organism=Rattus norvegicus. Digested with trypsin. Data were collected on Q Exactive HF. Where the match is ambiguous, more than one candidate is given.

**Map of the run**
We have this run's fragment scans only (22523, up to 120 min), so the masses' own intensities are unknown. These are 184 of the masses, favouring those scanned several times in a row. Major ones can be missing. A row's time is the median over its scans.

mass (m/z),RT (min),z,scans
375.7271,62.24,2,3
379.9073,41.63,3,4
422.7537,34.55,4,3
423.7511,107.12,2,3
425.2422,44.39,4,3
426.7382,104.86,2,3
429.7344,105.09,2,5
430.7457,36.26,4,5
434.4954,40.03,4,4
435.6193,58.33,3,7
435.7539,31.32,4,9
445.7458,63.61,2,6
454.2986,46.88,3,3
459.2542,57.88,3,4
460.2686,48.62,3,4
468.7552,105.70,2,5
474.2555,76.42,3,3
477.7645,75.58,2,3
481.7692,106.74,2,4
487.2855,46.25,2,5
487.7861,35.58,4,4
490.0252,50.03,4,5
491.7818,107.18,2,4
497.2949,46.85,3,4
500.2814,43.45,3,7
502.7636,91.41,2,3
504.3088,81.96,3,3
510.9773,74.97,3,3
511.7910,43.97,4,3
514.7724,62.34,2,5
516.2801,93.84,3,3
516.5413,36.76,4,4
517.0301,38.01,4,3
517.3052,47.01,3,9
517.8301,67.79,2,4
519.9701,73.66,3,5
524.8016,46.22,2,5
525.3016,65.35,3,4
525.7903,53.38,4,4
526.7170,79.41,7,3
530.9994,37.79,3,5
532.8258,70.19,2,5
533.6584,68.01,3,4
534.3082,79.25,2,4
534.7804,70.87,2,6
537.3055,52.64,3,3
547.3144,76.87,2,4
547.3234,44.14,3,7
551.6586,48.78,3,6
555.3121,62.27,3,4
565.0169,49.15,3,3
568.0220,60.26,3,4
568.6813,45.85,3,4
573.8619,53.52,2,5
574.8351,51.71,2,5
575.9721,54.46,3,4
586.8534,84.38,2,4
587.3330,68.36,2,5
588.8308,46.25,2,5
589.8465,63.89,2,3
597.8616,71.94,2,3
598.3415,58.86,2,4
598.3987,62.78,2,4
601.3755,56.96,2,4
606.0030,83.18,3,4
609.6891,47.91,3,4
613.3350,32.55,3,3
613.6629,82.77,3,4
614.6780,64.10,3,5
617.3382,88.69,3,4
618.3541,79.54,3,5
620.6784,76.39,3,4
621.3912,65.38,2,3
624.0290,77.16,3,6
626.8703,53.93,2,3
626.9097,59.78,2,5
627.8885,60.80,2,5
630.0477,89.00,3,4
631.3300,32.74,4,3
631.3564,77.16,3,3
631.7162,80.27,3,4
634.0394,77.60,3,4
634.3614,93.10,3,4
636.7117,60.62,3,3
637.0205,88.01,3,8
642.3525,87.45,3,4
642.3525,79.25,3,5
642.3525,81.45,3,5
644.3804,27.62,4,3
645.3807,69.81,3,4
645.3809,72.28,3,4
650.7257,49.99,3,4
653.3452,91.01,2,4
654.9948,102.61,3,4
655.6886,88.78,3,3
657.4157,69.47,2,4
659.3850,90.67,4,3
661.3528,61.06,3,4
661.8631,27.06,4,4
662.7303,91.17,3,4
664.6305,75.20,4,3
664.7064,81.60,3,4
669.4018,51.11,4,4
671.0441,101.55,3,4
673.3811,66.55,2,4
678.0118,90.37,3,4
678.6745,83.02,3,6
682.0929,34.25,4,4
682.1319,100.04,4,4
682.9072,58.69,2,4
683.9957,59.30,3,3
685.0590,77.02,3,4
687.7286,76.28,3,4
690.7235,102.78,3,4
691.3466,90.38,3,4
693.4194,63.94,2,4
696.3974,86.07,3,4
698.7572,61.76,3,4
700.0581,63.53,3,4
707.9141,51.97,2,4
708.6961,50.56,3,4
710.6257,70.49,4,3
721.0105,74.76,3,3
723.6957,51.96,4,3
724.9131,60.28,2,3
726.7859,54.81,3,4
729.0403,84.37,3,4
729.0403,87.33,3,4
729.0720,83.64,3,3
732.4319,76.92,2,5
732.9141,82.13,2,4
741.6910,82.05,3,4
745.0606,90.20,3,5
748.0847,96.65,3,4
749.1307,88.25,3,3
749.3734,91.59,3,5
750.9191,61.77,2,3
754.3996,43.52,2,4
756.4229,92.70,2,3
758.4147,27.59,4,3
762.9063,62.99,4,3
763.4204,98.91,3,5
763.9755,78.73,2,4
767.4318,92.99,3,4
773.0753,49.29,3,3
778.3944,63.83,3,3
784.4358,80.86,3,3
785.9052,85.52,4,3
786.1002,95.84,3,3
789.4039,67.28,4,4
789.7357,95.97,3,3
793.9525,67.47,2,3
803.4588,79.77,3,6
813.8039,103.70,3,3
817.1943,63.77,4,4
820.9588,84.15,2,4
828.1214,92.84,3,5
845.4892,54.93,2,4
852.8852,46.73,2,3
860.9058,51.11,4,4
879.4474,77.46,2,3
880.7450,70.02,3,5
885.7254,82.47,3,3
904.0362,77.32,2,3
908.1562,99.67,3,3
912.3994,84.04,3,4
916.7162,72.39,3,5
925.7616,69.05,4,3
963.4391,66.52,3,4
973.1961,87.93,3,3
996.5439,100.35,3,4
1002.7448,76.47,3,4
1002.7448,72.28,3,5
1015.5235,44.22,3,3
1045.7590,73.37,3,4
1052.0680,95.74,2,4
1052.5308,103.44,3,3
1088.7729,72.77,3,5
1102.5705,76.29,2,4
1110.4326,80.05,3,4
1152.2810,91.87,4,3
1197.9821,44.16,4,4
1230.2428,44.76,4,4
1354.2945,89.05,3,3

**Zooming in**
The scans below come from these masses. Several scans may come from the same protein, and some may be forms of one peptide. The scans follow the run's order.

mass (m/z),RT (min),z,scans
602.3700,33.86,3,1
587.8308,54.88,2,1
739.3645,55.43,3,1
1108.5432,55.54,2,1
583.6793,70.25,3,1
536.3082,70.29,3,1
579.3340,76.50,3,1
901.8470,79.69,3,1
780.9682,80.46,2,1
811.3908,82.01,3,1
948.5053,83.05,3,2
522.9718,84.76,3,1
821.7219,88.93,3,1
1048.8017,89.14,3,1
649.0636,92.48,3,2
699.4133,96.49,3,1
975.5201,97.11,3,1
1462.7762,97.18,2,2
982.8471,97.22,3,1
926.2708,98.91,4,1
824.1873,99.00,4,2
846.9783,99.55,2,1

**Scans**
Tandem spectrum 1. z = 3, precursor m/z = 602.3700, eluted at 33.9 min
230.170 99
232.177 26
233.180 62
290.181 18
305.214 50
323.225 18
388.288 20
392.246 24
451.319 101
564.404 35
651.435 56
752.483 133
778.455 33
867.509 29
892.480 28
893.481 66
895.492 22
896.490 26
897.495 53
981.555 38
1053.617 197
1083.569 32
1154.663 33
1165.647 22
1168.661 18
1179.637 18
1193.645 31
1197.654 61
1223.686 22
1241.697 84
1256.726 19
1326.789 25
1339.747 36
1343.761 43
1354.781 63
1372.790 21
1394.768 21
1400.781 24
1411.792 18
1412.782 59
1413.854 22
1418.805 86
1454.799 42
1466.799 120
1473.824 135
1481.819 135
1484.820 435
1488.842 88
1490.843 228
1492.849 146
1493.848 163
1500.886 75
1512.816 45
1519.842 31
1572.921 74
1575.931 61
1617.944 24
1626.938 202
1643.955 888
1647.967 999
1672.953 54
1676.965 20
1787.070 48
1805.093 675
Call: (tmtpro)-SK(tmtpro)NDTSLK(tmtpro) - 0.90
Source protein: Fatty acid synthase (Fasn, P12785)
Annotated peaks:
451.319  y1+
564.404  y2+
651.435  y3+
752.483  y4+
867.509  y5+
981.555  y6+
1413.854  y7+
392.246  b1+
1053.617  b4+
1154.663  b5+
1241.697  b6+
1354.781  b7+
1223.686  b6-H2O+
1326.789  a7+
1805.093  prec+
305.214  intact tag

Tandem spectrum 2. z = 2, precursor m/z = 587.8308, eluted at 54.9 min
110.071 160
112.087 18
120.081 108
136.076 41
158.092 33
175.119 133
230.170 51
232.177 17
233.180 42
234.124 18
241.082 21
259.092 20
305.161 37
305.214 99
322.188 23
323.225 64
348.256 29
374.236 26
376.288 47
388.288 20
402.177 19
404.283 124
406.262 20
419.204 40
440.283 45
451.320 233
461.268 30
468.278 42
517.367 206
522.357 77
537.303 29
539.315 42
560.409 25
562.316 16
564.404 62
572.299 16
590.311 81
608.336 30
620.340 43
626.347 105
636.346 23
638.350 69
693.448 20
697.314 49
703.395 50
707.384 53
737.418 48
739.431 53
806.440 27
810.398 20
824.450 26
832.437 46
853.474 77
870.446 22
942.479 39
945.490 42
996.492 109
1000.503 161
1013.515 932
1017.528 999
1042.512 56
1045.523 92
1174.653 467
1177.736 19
Call: (tmtpro)-YASLNFR - 0.85; another sequence or form - 0.15
Source protein: Fatty acid synthase (Fasn, P12785)
Annotated peaks:
175.119  y1+
322.188  y2+
636.346  y5+
707.384  y6+
468.278  b1+
539.315  b2+
626.347  b3+
739.431  b4+
853.474  b5+
158.092  y1-NH3+
305.161  y2-NH3+
419.204  y3-NH3+
608.336  b3-H2O+
440.283  a1+
1174.653  prec+
112.087  immonium R-NH3
120.081  immonium F
136.076  immonium Y
305.214  intact tag

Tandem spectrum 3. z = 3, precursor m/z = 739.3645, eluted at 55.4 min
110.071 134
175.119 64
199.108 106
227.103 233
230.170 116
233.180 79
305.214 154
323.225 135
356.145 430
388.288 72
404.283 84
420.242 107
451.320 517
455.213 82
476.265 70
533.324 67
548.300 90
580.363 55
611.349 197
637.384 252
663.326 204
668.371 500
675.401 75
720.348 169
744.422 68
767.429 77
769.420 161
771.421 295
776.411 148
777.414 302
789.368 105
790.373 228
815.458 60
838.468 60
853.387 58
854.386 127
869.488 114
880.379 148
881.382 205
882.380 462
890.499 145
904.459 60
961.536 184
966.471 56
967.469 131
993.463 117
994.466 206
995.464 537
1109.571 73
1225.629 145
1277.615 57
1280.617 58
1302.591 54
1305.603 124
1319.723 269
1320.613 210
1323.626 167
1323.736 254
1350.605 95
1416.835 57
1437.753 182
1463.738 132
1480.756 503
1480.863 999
Call: (tmtpro)-DQDGC(cam)LPEEVTGC(cam)K(tmtpro) - 0.99
Source protein: Acyl-CoA-binding domain-containing protein 6 (Acbd6, Q5RJK8)
Annotated peaks:
451.320  y1+
611.349  y2+
668.371  y3+
769.420  y4+
420.242  b1+
548.300  b2+
663.326  b3+
720.348  b4+
880.379  b5+
993.463  b6+
305.214  intact tag

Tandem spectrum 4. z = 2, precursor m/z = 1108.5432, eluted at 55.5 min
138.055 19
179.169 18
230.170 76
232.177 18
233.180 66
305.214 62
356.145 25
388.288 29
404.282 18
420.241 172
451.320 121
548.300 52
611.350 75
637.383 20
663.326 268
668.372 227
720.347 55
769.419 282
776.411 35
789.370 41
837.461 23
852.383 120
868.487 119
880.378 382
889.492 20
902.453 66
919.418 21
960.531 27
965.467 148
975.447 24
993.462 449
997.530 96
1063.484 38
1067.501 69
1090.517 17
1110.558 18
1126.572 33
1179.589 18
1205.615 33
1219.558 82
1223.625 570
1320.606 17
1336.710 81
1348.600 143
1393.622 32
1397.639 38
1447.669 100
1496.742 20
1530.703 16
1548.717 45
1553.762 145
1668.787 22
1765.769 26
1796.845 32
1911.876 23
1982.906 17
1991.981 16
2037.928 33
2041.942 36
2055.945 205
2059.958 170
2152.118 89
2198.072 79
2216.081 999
Same neutral mass as scan 3, in a different charge state and at about the same time. The peaks in common include scan 3's b3+, b4+, b5+, b6+, y1+, y2+, y3+ and y4+.
Call: (tmtpro)-DQDGC(cam)LPEEVTGC(cam)K(tmtpro) - 0.99
Source protein: Acyl-CoA-binding domain-containing protein 6 (Acbd6, Q5RJK8)
Annotated peaks:
451.320  y1+
611.350  y2+
668.372  y3+
769.419  y4+
868.487  y5+
997.530  y6+
1126.572  y7+
1223.625  y8+
1336.710  y9+
1496.742  y10+
1553.762  y11+
1668.787  y12+
1796.845  y13+
420.241  b1+
548.300  b2+
663.326  b3+
720.347  b4+
880.378  b5+
993.462  b6+
1090.517  b7+
1219.558  b8+
1348.600  b9+
1447.669  b10+
1548.717  b11+
1765.769  b13+
1205.615  y8-H2O+
975.447  b6-H2O+
1530.703  b11-H2O+
852.383  a5+
965.467  a6+
1320.606  a9+
2216.081  prec+
356.145  int PEE
305.214  intact tag

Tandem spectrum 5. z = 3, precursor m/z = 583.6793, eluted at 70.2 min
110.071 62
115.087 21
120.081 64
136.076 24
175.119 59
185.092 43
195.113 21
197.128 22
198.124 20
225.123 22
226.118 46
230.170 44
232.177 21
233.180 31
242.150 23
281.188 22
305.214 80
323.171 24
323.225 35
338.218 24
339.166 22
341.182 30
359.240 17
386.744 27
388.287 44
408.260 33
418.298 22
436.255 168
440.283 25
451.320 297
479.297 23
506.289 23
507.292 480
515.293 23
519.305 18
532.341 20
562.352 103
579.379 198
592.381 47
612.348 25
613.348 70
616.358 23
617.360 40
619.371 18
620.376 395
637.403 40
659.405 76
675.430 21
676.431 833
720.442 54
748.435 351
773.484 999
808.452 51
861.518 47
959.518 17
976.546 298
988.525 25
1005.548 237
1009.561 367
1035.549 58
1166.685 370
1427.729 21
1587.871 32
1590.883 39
Call: (tmtpro)-MALQLDPPQK(tmtpro) - 0.99
Source protein: Diacylglycerol kinase (Dgkd, A0ABK0M875)
Annotated peaks:
451.320  y1+
579.379  y2+
676.431  y3+
773.484  y4+
436.255  b1+
507.292  b2+
620.376  b3+
748.435  b4+
861.518  b5+
976.546  b6+
562.352  y2-NH3+
659.405  y3-NH3+
959.518  b6-NH3+
408.260  a1+
479.297  a2+
592.381  a3+
720.442  a4+
195.113  int PP
198.124  int PQ-CO
226.118  int PQ
242.150  int LQ
323.171  int PPQ
305.214  intact tag

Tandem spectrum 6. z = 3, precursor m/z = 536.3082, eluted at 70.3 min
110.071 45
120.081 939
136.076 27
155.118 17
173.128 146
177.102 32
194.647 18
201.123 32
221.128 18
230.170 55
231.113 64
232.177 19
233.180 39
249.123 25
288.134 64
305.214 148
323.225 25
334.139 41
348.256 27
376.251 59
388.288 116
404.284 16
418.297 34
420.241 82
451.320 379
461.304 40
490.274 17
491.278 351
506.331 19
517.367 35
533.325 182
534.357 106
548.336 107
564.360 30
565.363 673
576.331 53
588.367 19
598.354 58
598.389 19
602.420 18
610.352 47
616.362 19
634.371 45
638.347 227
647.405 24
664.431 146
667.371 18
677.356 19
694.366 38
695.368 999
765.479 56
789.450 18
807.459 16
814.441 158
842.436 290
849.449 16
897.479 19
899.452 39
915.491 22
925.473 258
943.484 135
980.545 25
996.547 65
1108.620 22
Call: (tmtpro)-ADFGFTVNK(tmtpro) - 0.99
Source protein: Sarcosine dehydrogenase, mitochondrial (Sardh, Q64380)
Annotated peaks:
451.320  y1+
565.363  y2+
664.431  y3+
765.479  y4+
376.251  b1+
491.278  b2+
638.347  b3+
695.368  b4+
842.436  b5+
943.484  b6+
548.336  y2-NH3+
647.405  y3-NH3+
677.356  b4-H2O+
925.473  b6-H2O+
348.256  a1+
610.352  a3+
667.371  a4+
814.441  a5+
915.491  a6+
173.128  int TV-CO
201.123  int TV
221.128  int FT-CO
231.113  int FT-H2O
249.123  int FT
120.081  immonium F
305.214  intact tag

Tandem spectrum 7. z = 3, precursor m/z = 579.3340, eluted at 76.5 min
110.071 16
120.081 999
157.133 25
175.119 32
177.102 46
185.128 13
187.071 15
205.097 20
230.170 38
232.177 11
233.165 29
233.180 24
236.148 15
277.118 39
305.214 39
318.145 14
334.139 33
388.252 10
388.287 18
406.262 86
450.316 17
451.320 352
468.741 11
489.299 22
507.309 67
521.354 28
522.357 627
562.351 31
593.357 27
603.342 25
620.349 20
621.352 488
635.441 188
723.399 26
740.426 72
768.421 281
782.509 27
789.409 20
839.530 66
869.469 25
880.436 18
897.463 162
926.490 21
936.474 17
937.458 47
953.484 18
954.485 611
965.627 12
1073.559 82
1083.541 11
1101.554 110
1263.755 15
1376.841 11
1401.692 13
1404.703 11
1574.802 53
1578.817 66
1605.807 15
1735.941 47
Call: (tmtpro)-TTNFEGFLAK(tmtpro) - 0.99
Source protein: Vacuolar protein sorting-associated protein 53 homolog (Vps53, A6HGU5)
Annotated peaks:
451.320  y1+
522.357  y2+
635.441  y3+
782.509  y4+
839.530  y5+
406.262  b1+
507.309  b2+
621.352  b3+
768.421  b4+
897.463  b5+
954.485  b6+
1101.554  b7+
489.299  b2-H2O+
603.342  b3-H2O+
880.436  b5-NH3+
936.474  b6-H2O+
937.458  b6-NH3+
1083.541  b7-H2O+
593.357  a3+
740.426  a4+
869.469  a5+
926.490  a6+
1073.559  a7+
157.133  int LA-CO
177.102  int GF-CO
185.128  int LA
187.071  int EG
205.097  int GF
277.118  int FE
334.139  int FEG
120.081  immonium F
305.214  intact tag

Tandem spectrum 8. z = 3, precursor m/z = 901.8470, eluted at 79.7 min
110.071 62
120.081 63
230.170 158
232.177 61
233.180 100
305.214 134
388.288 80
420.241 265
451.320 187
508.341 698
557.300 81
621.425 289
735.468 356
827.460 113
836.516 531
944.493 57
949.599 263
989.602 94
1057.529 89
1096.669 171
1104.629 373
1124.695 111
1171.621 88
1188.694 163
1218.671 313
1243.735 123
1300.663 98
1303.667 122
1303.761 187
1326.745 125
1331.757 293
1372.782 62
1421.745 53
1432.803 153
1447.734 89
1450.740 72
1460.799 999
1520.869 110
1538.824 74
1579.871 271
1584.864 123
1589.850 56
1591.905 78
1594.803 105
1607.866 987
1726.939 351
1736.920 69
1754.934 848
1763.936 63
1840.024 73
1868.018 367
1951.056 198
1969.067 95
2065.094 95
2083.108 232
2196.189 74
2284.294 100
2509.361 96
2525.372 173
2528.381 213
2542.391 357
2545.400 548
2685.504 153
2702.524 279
Call: (tmtpro)-DHK(tmtpro)DNLEFFLTNLGK(tmtpro) - 0.99
Source protein: Fatty acid synthase (Fasn, P12785)
Annotated peaks:
451.320  y1+
508.341  y2+
621.425  y3+
735.468  y4+
836.516  y5+
949.599  y6+
1096.669  y7+
1243.735  y8+
1372.782  y9+
2284.294  y14+
420.241  b1+
557.300  b2+
989.602  b3+
1104.629  b4+
1218.671  b5+
1331.757  b6+
1460.799  b7+
1607.866  b8+
1754.934  b9+
1868.018  b10+
1969.067  b11+
2083.108  b12+
2196.189  b13+
1589.850  b8-H2O+
1736.920  b9-H2O+
1951.056  b11-H2O+
2065.094  b12-H2O+
1303.761  a6+
1432.803  a7+
1579.871  a8+
1726.939  a9+
1840.024  a10+
110.071  immonium H
120.081  immonium F
305.214  intact tag
Likely also present: (tmtpro)-EFFVDDSEEIVEVPQPDPNQPK(tmtpro)PEGR, charge 4, m/z 902.21; its peaks: b4+ 827.460, y9+ 1326.745, y11+ 1538.824, y13+ 1763.936

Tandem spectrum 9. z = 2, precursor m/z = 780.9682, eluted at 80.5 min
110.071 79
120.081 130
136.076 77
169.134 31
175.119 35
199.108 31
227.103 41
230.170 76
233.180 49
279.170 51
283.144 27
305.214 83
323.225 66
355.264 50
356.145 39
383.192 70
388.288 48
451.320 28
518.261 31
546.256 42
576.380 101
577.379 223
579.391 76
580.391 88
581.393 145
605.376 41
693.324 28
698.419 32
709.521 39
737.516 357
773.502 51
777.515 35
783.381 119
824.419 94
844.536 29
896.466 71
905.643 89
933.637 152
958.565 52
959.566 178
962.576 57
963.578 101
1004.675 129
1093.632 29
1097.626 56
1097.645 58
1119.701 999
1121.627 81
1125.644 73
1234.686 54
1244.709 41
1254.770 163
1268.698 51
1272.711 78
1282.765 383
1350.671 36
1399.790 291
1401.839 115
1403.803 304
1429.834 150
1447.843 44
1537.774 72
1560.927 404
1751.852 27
Call: (tmtpro)-K(tmtpro)PVADYFL - 0.99
Source protein: Serine/threonine-protein phosphatase 4 catalytic subunit (Ppp4c, Q5BJ92)
Annotated peaks:
279.170  y2+
824.419  y7+
737.516  b1+
933.637  b3+
1004.675  b4+
1119.701  b5+
1282.765  b6+
1429.834  b7+
709.521  a1+
905.643  a3+
1254.770  a6+
1401.839  a7+
1560.927  prec+
383.192  int PVAD
546.256  int PVADY
693.324  int PVADYF
120.081  immonium F
136.076  immonium Y
305.214  intact tag

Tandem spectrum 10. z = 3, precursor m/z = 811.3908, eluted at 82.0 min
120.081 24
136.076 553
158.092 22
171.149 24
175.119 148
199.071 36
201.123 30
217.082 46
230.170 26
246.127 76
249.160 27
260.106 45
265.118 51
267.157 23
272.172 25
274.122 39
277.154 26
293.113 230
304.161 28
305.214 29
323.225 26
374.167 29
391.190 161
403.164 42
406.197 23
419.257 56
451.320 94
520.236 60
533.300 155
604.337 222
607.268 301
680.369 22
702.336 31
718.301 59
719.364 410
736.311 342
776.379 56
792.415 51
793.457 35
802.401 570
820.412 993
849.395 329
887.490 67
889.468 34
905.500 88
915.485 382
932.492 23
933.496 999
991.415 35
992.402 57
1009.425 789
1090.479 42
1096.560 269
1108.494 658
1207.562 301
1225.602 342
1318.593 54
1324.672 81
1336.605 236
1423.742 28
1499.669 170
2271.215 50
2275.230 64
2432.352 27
Call: (tmtpro)-NNADTLYEVVC(cam)LESESER - 0.99
Source protein: RAB GTPase activating protein 1 (Rabgap1, D3ZX42)
Annotated peaks:
175.119  y1+
304.161  y2+
391.190  y3+
520.236  y4+
607.268  y5+
736.311  y6+
849.395  y7+
1009.425  y8+
1108.494  y9+
1207.562  y10+
1336.605  y11+
1499.669  y12+
419.257  b1+
533.300  b2+
604.337  b3+
719.364  b4+
820.412  b5+
933.496  b6+
1096.560  b7+
1225.602  b8+
1324.672  b9+
1423.742  b10+
158.092  y1-NH3+
374.167  y3-NH3+
718.301  y6-H2O+
991.415  y8-H2O+
992.402  y8-NH3+
1090.479  y9-H2O+
1318.593  y11-H2O+
702.336  b4-NH3+
802.401  b5-H2O+
915.485  b6-H2O+
792.415  a5+
905.500  a6+
199.071  int DT-H2O
217.082  int DT
246.127  int C(cam)L-CO
249.160  int LY-CO
260.106  int VC(cam)
265.118  int YE-CO
274.122  int C(cam)L
277.154  int LY
293.113  int YE
403.164  int C(cam)LE
406.197  int LYE
136.076  immonium Y
305.214  intact tag

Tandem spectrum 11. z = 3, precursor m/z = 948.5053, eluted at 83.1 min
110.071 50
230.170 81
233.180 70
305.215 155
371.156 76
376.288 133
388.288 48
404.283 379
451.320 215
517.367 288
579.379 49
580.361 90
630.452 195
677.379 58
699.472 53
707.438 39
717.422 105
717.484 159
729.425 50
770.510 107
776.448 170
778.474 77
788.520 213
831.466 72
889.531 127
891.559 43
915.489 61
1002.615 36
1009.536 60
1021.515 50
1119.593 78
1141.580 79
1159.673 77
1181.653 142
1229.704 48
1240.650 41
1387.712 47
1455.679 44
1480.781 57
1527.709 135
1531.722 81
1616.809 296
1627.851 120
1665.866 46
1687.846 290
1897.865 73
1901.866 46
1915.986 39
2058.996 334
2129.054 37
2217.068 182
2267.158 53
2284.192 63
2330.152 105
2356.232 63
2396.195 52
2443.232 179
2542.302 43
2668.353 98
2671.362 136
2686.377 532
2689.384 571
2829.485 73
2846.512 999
Call: not identified

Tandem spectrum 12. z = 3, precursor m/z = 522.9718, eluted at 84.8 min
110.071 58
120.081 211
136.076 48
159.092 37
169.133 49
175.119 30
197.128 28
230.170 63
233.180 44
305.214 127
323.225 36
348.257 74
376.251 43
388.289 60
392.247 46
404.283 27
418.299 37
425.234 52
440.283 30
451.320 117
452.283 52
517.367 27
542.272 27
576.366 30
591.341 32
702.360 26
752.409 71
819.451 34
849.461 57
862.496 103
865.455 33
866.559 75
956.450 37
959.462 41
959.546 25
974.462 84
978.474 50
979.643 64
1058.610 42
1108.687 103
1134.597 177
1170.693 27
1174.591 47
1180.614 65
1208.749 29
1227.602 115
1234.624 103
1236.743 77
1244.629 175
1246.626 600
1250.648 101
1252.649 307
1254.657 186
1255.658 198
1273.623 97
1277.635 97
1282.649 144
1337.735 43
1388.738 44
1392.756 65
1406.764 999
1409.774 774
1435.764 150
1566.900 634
Call: no reliable match

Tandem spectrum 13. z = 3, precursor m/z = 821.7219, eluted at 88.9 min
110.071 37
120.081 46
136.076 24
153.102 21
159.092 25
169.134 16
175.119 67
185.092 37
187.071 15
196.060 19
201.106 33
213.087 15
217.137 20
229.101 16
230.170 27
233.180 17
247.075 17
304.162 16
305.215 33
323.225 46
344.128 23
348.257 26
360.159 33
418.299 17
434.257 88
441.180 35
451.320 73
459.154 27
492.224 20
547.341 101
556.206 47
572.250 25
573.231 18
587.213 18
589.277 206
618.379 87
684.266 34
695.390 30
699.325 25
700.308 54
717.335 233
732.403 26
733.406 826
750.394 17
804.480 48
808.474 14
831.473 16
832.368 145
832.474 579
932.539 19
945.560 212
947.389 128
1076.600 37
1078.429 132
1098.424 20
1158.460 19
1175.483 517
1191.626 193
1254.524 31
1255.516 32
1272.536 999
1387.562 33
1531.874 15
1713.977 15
Call: (tmtpro)-ELADVLMDPPMDDQPGMER - 0.99
Source protein: RAB GTPase activating protein 1 (Rabgap1, D3ZX42)
Annotated peaks:
175.119  y1+
304.162  y2+
492.224  y4+
589.277  y5+
717.335  y6+
832.368  y7+
947.389  y8+
1078.429  y9+
1175.483  y10+
1272.536  y11+
1387.562  y12+
434.257  b1+
547.341  b2+
618.379  b3+
733.406  b4+
832.474  b5+
945.560  b6+
1076.600  b7+
1191.626  b8+
572.250  y5-NH3+
699.325  y6-H2O+
700.308  y6-NH3+
1158.460  y10-NH3+
1254.524  y11-H2O+
1255.516  y11-NH3+
804.480  a5+
185.092  int DP-CO
187.071  int AD
201.106  int PM-CO
213.087  int DP
229.101  int PM
247.075  int MD
344.128  int MDP
360.159  int LMD
441.180  int MDPP
459.154  int PMDD
556.206  int PPMDD
587.213  int PMDDQ
684.266  int PPMDDQ
305.215  intact tag

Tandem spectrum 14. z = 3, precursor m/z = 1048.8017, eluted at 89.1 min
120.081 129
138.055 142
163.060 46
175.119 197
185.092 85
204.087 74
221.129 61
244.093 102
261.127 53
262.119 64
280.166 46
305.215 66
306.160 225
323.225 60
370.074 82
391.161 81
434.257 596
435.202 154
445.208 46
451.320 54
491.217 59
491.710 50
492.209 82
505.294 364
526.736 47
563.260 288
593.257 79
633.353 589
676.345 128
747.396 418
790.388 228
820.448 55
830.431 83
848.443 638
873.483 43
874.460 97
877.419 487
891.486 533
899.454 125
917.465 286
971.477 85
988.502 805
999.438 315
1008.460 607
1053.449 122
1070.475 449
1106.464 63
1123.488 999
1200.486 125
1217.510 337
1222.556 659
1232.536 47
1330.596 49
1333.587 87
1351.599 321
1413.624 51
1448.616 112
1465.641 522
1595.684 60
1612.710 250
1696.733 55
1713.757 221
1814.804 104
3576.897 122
Call: (tmtpro)-EAQNTC(triox)AM(ox)LTTFNEVDMSNIQEMR - 0.90
Source protein: Dihydrolipoyllysine-residue succinyltransferase component of 2-oxoglutarate dehydrogenase complex, mitochondrial (Dlst, Q01205)
Annotated peaks:
175.119  y1+
306.160  y2+
435.202  y3+
563.260  y4+
676.345  y5+
790.388  y6+
877.419  y7+
1008.460  y8+
1123.488  y9+
1222.556  y10+
1351.599  y11+
1465.641  y12+
1612.710  y13+
1713.757  y14+
1814.804  y15+
434.257  b1+
505.294  b2+
633.353  b3+
747.396  b4+
848.443  b5+
999.438  b6+
1070.475  b7+
1217.510  b8+
1330.596  b9+
1106.464  y9-NH3+
1333.587  y11-H2O+
1448.616  y12-NH3+
1595.684  y13-NH3+
1696.733  y14-NH3+
830.431  b5-H2O+
1053.449  b7-NH3+
1200.486  b8-NH3+
1413.624  b10-H2O+
820.448  a5+
244.093  int NE
261.127  int M(ox)L
262.119  int FN
370.074  int C(triox)AM(ox)
391.161  int FNE
492.209  int TFNE
120.081  immonium F
305.215  intact tag

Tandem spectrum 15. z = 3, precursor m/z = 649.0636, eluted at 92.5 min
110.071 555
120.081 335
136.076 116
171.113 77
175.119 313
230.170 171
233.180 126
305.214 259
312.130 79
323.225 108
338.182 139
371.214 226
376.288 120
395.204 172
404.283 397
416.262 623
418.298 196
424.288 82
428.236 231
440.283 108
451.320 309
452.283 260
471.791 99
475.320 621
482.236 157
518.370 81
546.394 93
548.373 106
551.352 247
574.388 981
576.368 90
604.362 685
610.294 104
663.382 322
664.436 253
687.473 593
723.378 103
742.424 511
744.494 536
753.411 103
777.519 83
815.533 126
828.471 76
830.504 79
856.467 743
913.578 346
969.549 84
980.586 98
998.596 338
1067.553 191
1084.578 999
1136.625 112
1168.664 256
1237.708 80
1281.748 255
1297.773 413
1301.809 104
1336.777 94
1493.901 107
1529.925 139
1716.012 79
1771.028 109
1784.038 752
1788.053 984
Call: unassigned

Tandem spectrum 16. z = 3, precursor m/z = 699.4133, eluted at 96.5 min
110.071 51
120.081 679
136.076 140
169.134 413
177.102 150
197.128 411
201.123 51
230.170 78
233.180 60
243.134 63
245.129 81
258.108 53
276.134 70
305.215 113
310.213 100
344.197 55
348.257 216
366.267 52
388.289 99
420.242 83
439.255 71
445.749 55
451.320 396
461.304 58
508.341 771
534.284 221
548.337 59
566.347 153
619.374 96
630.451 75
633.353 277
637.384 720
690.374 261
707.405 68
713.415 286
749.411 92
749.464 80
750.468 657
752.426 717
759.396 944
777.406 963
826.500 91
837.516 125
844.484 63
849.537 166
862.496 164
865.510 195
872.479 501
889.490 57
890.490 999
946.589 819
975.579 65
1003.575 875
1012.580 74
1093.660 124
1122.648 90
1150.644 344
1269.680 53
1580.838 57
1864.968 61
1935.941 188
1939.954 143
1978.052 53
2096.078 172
Call: (tmtpro)-DNVGSLLFPVIEGK(tmtpro) - 0.99
Source protein: Similar to GPI7 (Predicted) (Pigg, A6KPG3)
Annotated peaks:
451.320  y1+
508.341  y2+
637.384  y3+
750.468  y4+
849.537  y5+
946.589  y6+
1093.660  y7+
420.242  b1+
534.284  b2+
633.353  b3+
690.374  b4+
777.406  b5+
890.490  b6+
1003.575  b7+
1150.644  b8+
619.374  y3-H2O+
759.396  b5-H2O+
872.479  b6-H2O+
749.411  a5+
862.496  a6+
975.579  a7+
1122.648  a8+
169.134  int PV-CO
197.128  int PV
201.123  int SL
243.134  int IE
245.129  int FP
310.213  int PVI
344.197  int FPV
439.255  int PVIE
120.081  immonium F
305.215  intact tag

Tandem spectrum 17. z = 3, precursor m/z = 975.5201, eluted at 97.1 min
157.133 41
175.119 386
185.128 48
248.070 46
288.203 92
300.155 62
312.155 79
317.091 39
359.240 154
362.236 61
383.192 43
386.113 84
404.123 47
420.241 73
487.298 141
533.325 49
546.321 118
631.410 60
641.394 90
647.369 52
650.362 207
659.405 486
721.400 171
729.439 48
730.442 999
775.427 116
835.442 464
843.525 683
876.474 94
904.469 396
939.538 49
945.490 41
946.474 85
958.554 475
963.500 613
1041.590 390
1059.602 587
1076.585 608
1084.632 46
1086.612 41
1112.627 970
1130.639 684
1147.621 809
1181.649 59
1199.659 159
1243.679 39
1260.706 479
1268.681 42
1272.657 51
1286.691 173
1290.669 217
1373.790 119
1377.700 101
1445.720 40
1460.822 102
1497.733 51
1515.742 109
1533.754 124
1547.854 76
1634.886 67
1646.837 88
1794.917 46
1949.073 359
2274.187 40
Call: (tmtpro)-GPSIALDTAC(cam)SSSLLALQNAYQAIR - 0.99
Source protein: Fatty acid synthase (Fasn, P12785)
Annotated peaks:
175.119  y1+
288.203  y2+
359.240  y3+
487.298  y4+
650.362  y5+
721.400  y6+
835.442  y7+
963.500  y8+
1076.585  y9+
1147.621  y10+
1260.706  y11+
1373.790  y12+
1460.822  y13+
1547.854  y14+
1634.886  y15+
1794.917  y16+
362.236  b1+
546.321  b3+
659.405  b4+
730.442  b5+
843.525  b6+
958.554  b7+
1059.602  b8+
1130.639  b9+
1290.669  b10+
1377.700  b11+
946.474  y8-NH3+
1243.679  y11-NH3+
641.394  b4-H2O+
1041.590  b8-H2O+
1112.627  b9-H2O+
1272.657  b10-H2O+
1533.754  b13-H2O+
1646.837  b14-H2O+
631.410  a4+
157.133  int IA-CO
185.128  int IA
248.070  int C(cam)S
300.155  int ALD

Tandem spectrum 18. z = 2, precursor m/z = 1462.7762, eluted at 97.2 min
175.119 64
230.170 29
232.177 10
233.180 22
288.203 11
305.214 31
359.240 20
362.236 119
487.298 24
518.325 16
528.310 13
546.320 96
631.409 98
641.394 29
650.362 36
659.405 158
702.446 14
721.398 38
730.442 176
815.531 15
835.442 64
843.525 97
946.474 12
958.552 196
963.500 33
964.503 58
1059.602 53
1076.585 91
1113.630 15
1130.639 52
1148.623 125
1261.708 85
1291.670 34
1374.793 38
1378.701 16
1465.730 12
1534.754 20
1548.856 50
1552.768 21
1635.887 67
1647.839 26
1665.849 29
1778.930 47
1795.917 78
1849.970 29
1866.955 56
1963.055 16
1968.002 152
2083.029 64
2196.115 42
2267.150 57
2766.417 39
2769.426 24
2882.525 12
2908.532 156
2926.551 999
The same neutral mass as scan 17, in a different charge state and at about the same time. The peaks in common include that scan's y2+, y3+, y4+, y5+, y6+, y7+, y8+ and y9+.
Call: (tmtpro)-GPSIALDTAC(cam)SSSLLALQNAYQAIR - 0.99
Source protein: Fatty acid synthase (Fasn, P12785)
Annotated peaks:
175.119  y1+
288.203  y2+
359.240  y3+
487.298  y4+
650.362  y5+
721.398  y6+
835.442  y7+
963.500  y8+
1076.585  y9+
362.236  b1+
546.320  b3+
659.405  b4+
730.442  b5+
843.525  b6+
958.552  b7+
1059.602  b8+
1130.639  b9+
946.474  y8-NH3+
528.310  b3-H2O+
641.394  b4-H2O+
518.325  a3+
631.409  a4+
702.446  a5+
815.531  a6+
305.214  intact tag

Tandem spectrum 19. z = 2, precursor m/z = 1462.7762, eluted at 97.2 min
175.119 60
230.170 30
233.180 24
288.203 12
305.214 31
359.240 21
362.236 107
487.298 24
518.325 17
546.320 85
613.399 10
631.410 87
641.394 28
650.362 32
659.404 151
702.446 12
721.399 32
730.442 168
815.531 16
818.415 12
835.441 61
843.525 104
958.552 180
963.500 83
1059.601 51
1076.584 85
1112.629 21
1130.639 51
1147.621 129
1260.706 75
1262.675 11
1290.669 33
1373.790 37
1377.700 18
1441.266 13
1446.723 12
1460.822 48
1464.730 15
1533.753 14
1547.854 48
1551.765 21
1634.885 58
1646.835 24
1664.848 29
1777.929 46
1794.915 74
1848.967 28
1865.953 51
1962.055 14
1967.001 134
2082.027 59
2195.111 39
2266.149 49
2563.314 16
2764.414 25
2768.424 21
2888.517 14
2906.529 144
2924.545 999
The same precursor as scan 18 and at about the same time. The peaks in common include scan 18's y2+, y3+, y4+, y5+, y6+, y7+, y8+ and y9+.
Call: (tmtpro)-GPSIALDTAC(cam)SSSLLALQNAYQAIR - 0.99
Source protein: Fatty acid synthase (Fasn, P12785)
Annotated peaks:
175.119  y1+
288.203  y2+
359.240  y3+
487.298  y4+
650.362  y5+
721.399  y6+
835.441  y7+
963.500  y8+
1076.584  y9+
1147.621  y10+
1260.706  y11+
1373.790  y12+
1460.822  y13+
1547.854  y14+
1634.885  y15+
1794.915  y16+
1865.953  y17+
1967.001  y18+
2082.027  y19+
2195.111  y20+
2266.149  y21+
2563.314  y24+
362.236  b1+
546.320  b3+
659.404  b4+
730.442  b5+
843.525  b6+
958.552  b7+
1059.601  b8+
1130.639  b9+
1290.669  b10+
1377.700  b11+
1464.730  b12+
1551.765  b13+
1664.848  b14+
1777.929  b15+
1848.967  b16+
1962.055  b17+
818.415  y7-NH3+
641.394  b4-H2O+
1112.629  b9-H2O+
1446.723  b12-H2O+
1533.753  b13-H2O+
1646.835  b14-H2O+
518.325  a3+
631.410  a4+
702.446  a5+
815.531  a6+
1262.675  a10+
2924.545  prec+
305.214  intact tag

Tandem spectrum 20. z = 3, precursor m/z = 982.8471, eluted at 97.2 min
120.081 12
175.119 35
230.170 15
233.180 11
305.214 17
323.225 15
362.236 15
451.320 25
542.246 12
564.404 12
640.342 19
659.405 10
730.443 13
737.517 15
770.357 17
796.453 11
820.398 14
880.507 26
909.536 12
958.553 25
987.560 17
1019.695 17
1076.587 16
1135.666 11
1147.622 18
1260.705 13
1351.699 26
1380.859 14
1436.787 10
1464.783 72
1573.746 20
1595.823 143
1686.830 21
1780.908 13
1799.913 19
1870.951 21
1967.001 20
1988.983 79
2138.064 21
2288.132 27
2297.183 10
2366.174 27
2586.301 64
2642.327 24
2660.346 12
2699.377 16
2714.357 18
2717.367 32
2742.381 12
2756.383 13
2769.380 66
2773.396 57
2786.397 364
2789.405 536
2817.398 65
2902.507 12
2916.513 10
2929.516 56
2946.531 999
Call: (tmtpro)-GPSIALDTAC(cam)SSSLLALQNAYQAIR, carrying a sodium ion in place of a proton (+21.982 Da) at an undetermined site - 0.40; another sequence or form - 0.60
Source protein: Fatty acid synthase (Fasn, P12785), if the peptide is right
Annotated peaks:
175.119  y1+
1076.587  y9+
1147.622  y10+
1260.705  y11+
1967.001  y18+
2288.132  y21+
362.236  b1+
659.405  b4+
730.443  b5+
1573.746  b13+
1686.830  b14+
1799.913  b15+
1870.951  b16+
2297.183  b20+
2642.327  b23-NH3+
2946.531  prec+
305.214  intact tag

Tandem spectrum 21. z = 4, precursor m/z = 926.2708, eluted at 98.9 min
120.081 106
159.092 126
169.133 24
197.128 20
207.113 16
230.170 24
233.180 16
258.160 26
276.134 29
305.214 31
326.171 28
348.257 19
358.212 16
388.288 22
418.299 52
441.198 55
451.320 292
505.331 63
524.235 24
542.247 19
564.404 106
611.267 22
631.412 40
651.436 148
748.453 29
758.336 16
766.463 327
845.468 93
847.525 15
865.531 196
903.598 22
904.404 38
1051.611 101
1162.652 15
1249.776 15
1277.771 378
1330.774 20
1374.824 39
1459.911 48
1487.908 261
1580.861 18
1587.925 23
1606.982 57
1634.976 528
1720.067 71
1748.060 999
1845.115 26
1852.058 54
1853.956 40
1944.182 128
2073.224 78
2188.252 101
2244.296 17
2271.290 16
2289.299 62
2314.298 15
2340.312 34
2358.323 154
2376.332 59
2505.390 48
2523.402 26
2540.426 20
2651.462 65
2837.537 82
Call: (tmtpro)-LSPQDK(tmtpro)PIFLPVEDTSFQWVDSLK(tmtpro) - 0.99
Source protein: Fatty acid synthase (Fasn, P12785)
Annotated peaks:
451.320  y1+
564.404  y2+
651.436  y3+
766.463  y4+
865.531  y5+
1051.611  y6+
418.299  b1+
505.331  b2+
845.468  b5+
1277.771  b6+
1374.824  b7+
1487.908  b8+
1634.976  b9+
1748.060  b10+
1845.115  b11+
1944.182  b12+
2073.224  b13+
2188.252  b14+
2289.299  b15+
2376.332  b16+
2523.402  b17+
2651.462  b18+
2837.537  b19+
748.453  y4-H2O+
847.525  y5-H2O+
1162.652  y7-NH3+
2271.290  b15-H2O+
2358.323  b16-H2O+
2505.390  b17-H2O+
1249.776  a6+
1459.911  a8+
1606.982  a9+
1720.067  a10+
169.133  int PV-CO
197.128  int PV
276.134  int FQ
326.171  int PVE
358.212  int PIF
441.198  int PVED
542.247  int PVEDT
120.081  immonium F
159.092  immonium W
305.214  intact tag

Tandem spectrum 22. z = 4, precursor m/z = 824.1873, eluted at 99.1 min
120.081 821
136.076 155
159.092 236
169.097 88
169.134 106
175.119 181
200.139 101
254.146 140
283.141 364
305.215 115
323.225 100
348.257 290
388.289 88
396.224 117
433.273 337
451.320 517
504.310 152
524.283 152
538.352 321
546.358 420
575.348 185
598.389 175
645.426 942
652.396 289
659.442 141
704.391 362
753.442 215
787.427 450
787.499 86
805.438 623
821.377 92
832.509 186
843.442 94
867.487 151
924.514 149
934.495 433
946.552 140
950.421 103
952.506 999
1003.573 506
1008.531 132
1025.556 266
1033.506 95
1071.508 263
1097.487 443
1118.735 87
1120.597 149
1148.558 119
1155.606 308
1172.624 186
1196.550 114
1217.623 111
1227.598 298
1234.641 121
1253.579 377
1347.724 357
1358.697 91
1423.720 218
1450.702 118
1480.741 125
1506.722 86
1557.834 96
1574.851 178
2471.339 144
Call: (tmtpro)-QAAETFPANIQVVYDGLFGTNTNSK(tmtpro) - 0.99
Source protein: Ecm29 proteasome adaptor and scaffold (Ecpas, A0A8I6A123)
Annotated peaks:
451.320  y1+
538.352  y2+
652.396  y3+
753.442  y4+
867.487  y5+
1025.556  y7+
1172.624  y8+
433.273  b1+
504.310  b2+
575.348  b3+
704.391  b4+
805.438  b5+
952.506  b6+
1120.597  b8+
1234.641  b9+
1347.724  b10+
1574.851  b12+
1008.531  y7-NH3+
1155.606  y8-NH3+
787.427  b5-H2O+
934.495  b6-H2O+
1217.623  b9-NH3+
1557.834  b12-NH3+
924.514  a6+
169.097  int PA
283.141  int PAN
396.224  int PANI
524.283  int PANIQ
120.081  immonium F
136.076  immonium Y
305.215  intact tag

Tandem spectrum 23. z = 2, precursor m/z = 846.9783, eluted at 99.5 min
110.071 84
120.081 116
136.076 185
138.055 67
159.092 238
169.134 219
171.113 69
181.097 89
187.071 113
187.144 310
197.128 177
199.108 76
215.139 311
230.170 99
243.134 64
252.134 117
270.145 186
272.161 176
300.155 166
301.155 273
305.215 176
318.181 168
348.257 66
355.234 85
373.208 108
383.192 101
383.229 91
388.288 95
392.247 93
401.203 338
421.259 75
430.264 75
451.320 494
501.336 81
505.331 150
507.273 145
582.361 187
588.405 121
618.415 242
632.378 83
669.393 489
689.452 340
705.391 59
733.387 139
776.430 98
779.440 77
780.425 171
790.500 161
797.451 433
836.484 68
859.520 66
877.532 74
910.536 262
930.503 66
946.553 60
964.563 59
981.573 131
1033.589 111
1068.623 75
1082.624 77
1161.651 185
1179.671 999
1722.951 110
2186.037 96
Call: (tmtpro)-SILATSSSQPVWL - 0.99
Source protein: Fatty acid synthase (Fasn, P12785)
Annotated peaks:
318.181  y2+
392.247  b1+
505.331  b2+
618.415  b3+
689.452  b4+
790.500  b5+
877.532  b6+
964.563  b7+
859.520  b6-H2O+
946.553  b7-H2O+
1033.589  b8-H2O+
1161.651  b9-H2O+
373.208  int LATS
159.092  immonium W
305.215  intact tag

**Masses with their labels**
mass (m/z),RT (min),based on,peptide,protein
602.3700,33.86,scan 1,(tmtpro)-SK(tmtpro)NDTSLK(tmtpro),Fasn
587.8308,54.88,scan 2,(tmtpro)-YASLNFR,Fasn
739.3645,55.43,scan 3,(tmtpro)-DQDGC(cam)LPEEVTGC(cam)K(tmtpro),Acbd6
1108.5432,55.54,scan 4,(tmtpro)-DQDGC(cam)LPEEVTGC(cam)K(tmtpro),Acbd6
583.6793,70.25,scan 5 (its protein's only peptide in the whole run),(tmtpro)-MALQLDPPQK(tmtpro),Dgkd (rests on one peptide)
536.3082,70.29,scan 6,(tmtpro)-ADFGFTVNK(tmtpro),Sardh
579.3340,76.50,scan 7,(tmtpro)-TTNFEGFLAK(tmtpro),Vps53
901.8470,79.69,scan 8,(tmtpro)-DHK(tmtpro)DNLEFFLTNLGK(tmtpro),Fasn
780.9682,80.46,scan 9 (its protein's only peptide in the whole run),(tmtpro)-K(tmtpro)PVADYFL,Ppp4c (rests on one peptide)
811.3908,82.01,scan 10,(tmtpro)-NNADTLYEVVC(cam)LESESER,Rabgap1
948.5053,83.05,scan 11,no label,-
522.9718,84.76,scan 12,no label,-
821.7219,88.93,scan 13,(tmtpro)-ELADVLMDPPMDDQPGMER,Rabgap1
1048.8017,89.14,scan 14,(tmtpro)-EAQNTC(triox)AM(ox)LTTFNEVDMSNIQEMR,Dlst
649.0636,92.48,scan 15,no label,-
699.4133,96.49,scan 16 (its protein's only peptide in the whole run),(tmtpro)-DNVGSLLFPVIEGK(tmtpro),Pigg (rests on one peptide)
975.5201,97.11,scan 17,(tmtpro)-GPSIALDTAC(cam)SSSLLALQNAYQAIR,Fasn
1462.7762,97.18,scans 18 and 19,(tmtpro)-GPSIALDTAC(cam)SSSLLALQNAYQAIR,Fasn
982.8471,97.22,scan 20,"(tmtpro)-GPSIALDTAC(cam)SSSLLALQNAYQAIR and a sodium ion in place of a proton (+21.982 Da), position not fixed by the fragments (only a guess)","Fasn, if the peptide is right"
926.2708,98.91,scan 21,(tmtpro)-LSPQDK(tmtpro)PIFLPVEDTSFQWVDSLK(tmtpro),Fasn
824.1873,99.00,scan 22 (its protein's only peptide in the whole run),(tmtpro)-QAAETFPANIQVVYDGLFGTNTNSK(tmtpro),Ecpas (rests on one peptide)
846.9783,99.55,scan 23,(tmtpro)-SILATSSSQPVWL,Fasn

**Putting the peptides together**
- Scans 1, 2, 8, 17, 18, 19, 21 and 23: 6 peptides of Fatty acid synthase (Fasn, P12785). These scans cover residues 152-176, 788-802, 1400-1436, 1562-1568 and 2200-2207 of its 2505 residues. Scan 20 may belong here too.
- Scans 10 and 13: 2 peptides of RAB GTPase activating protein 1 (Rabgap1, D3ZX42). These scans cover residues 63-81 and 462-479 of its 1065 residues.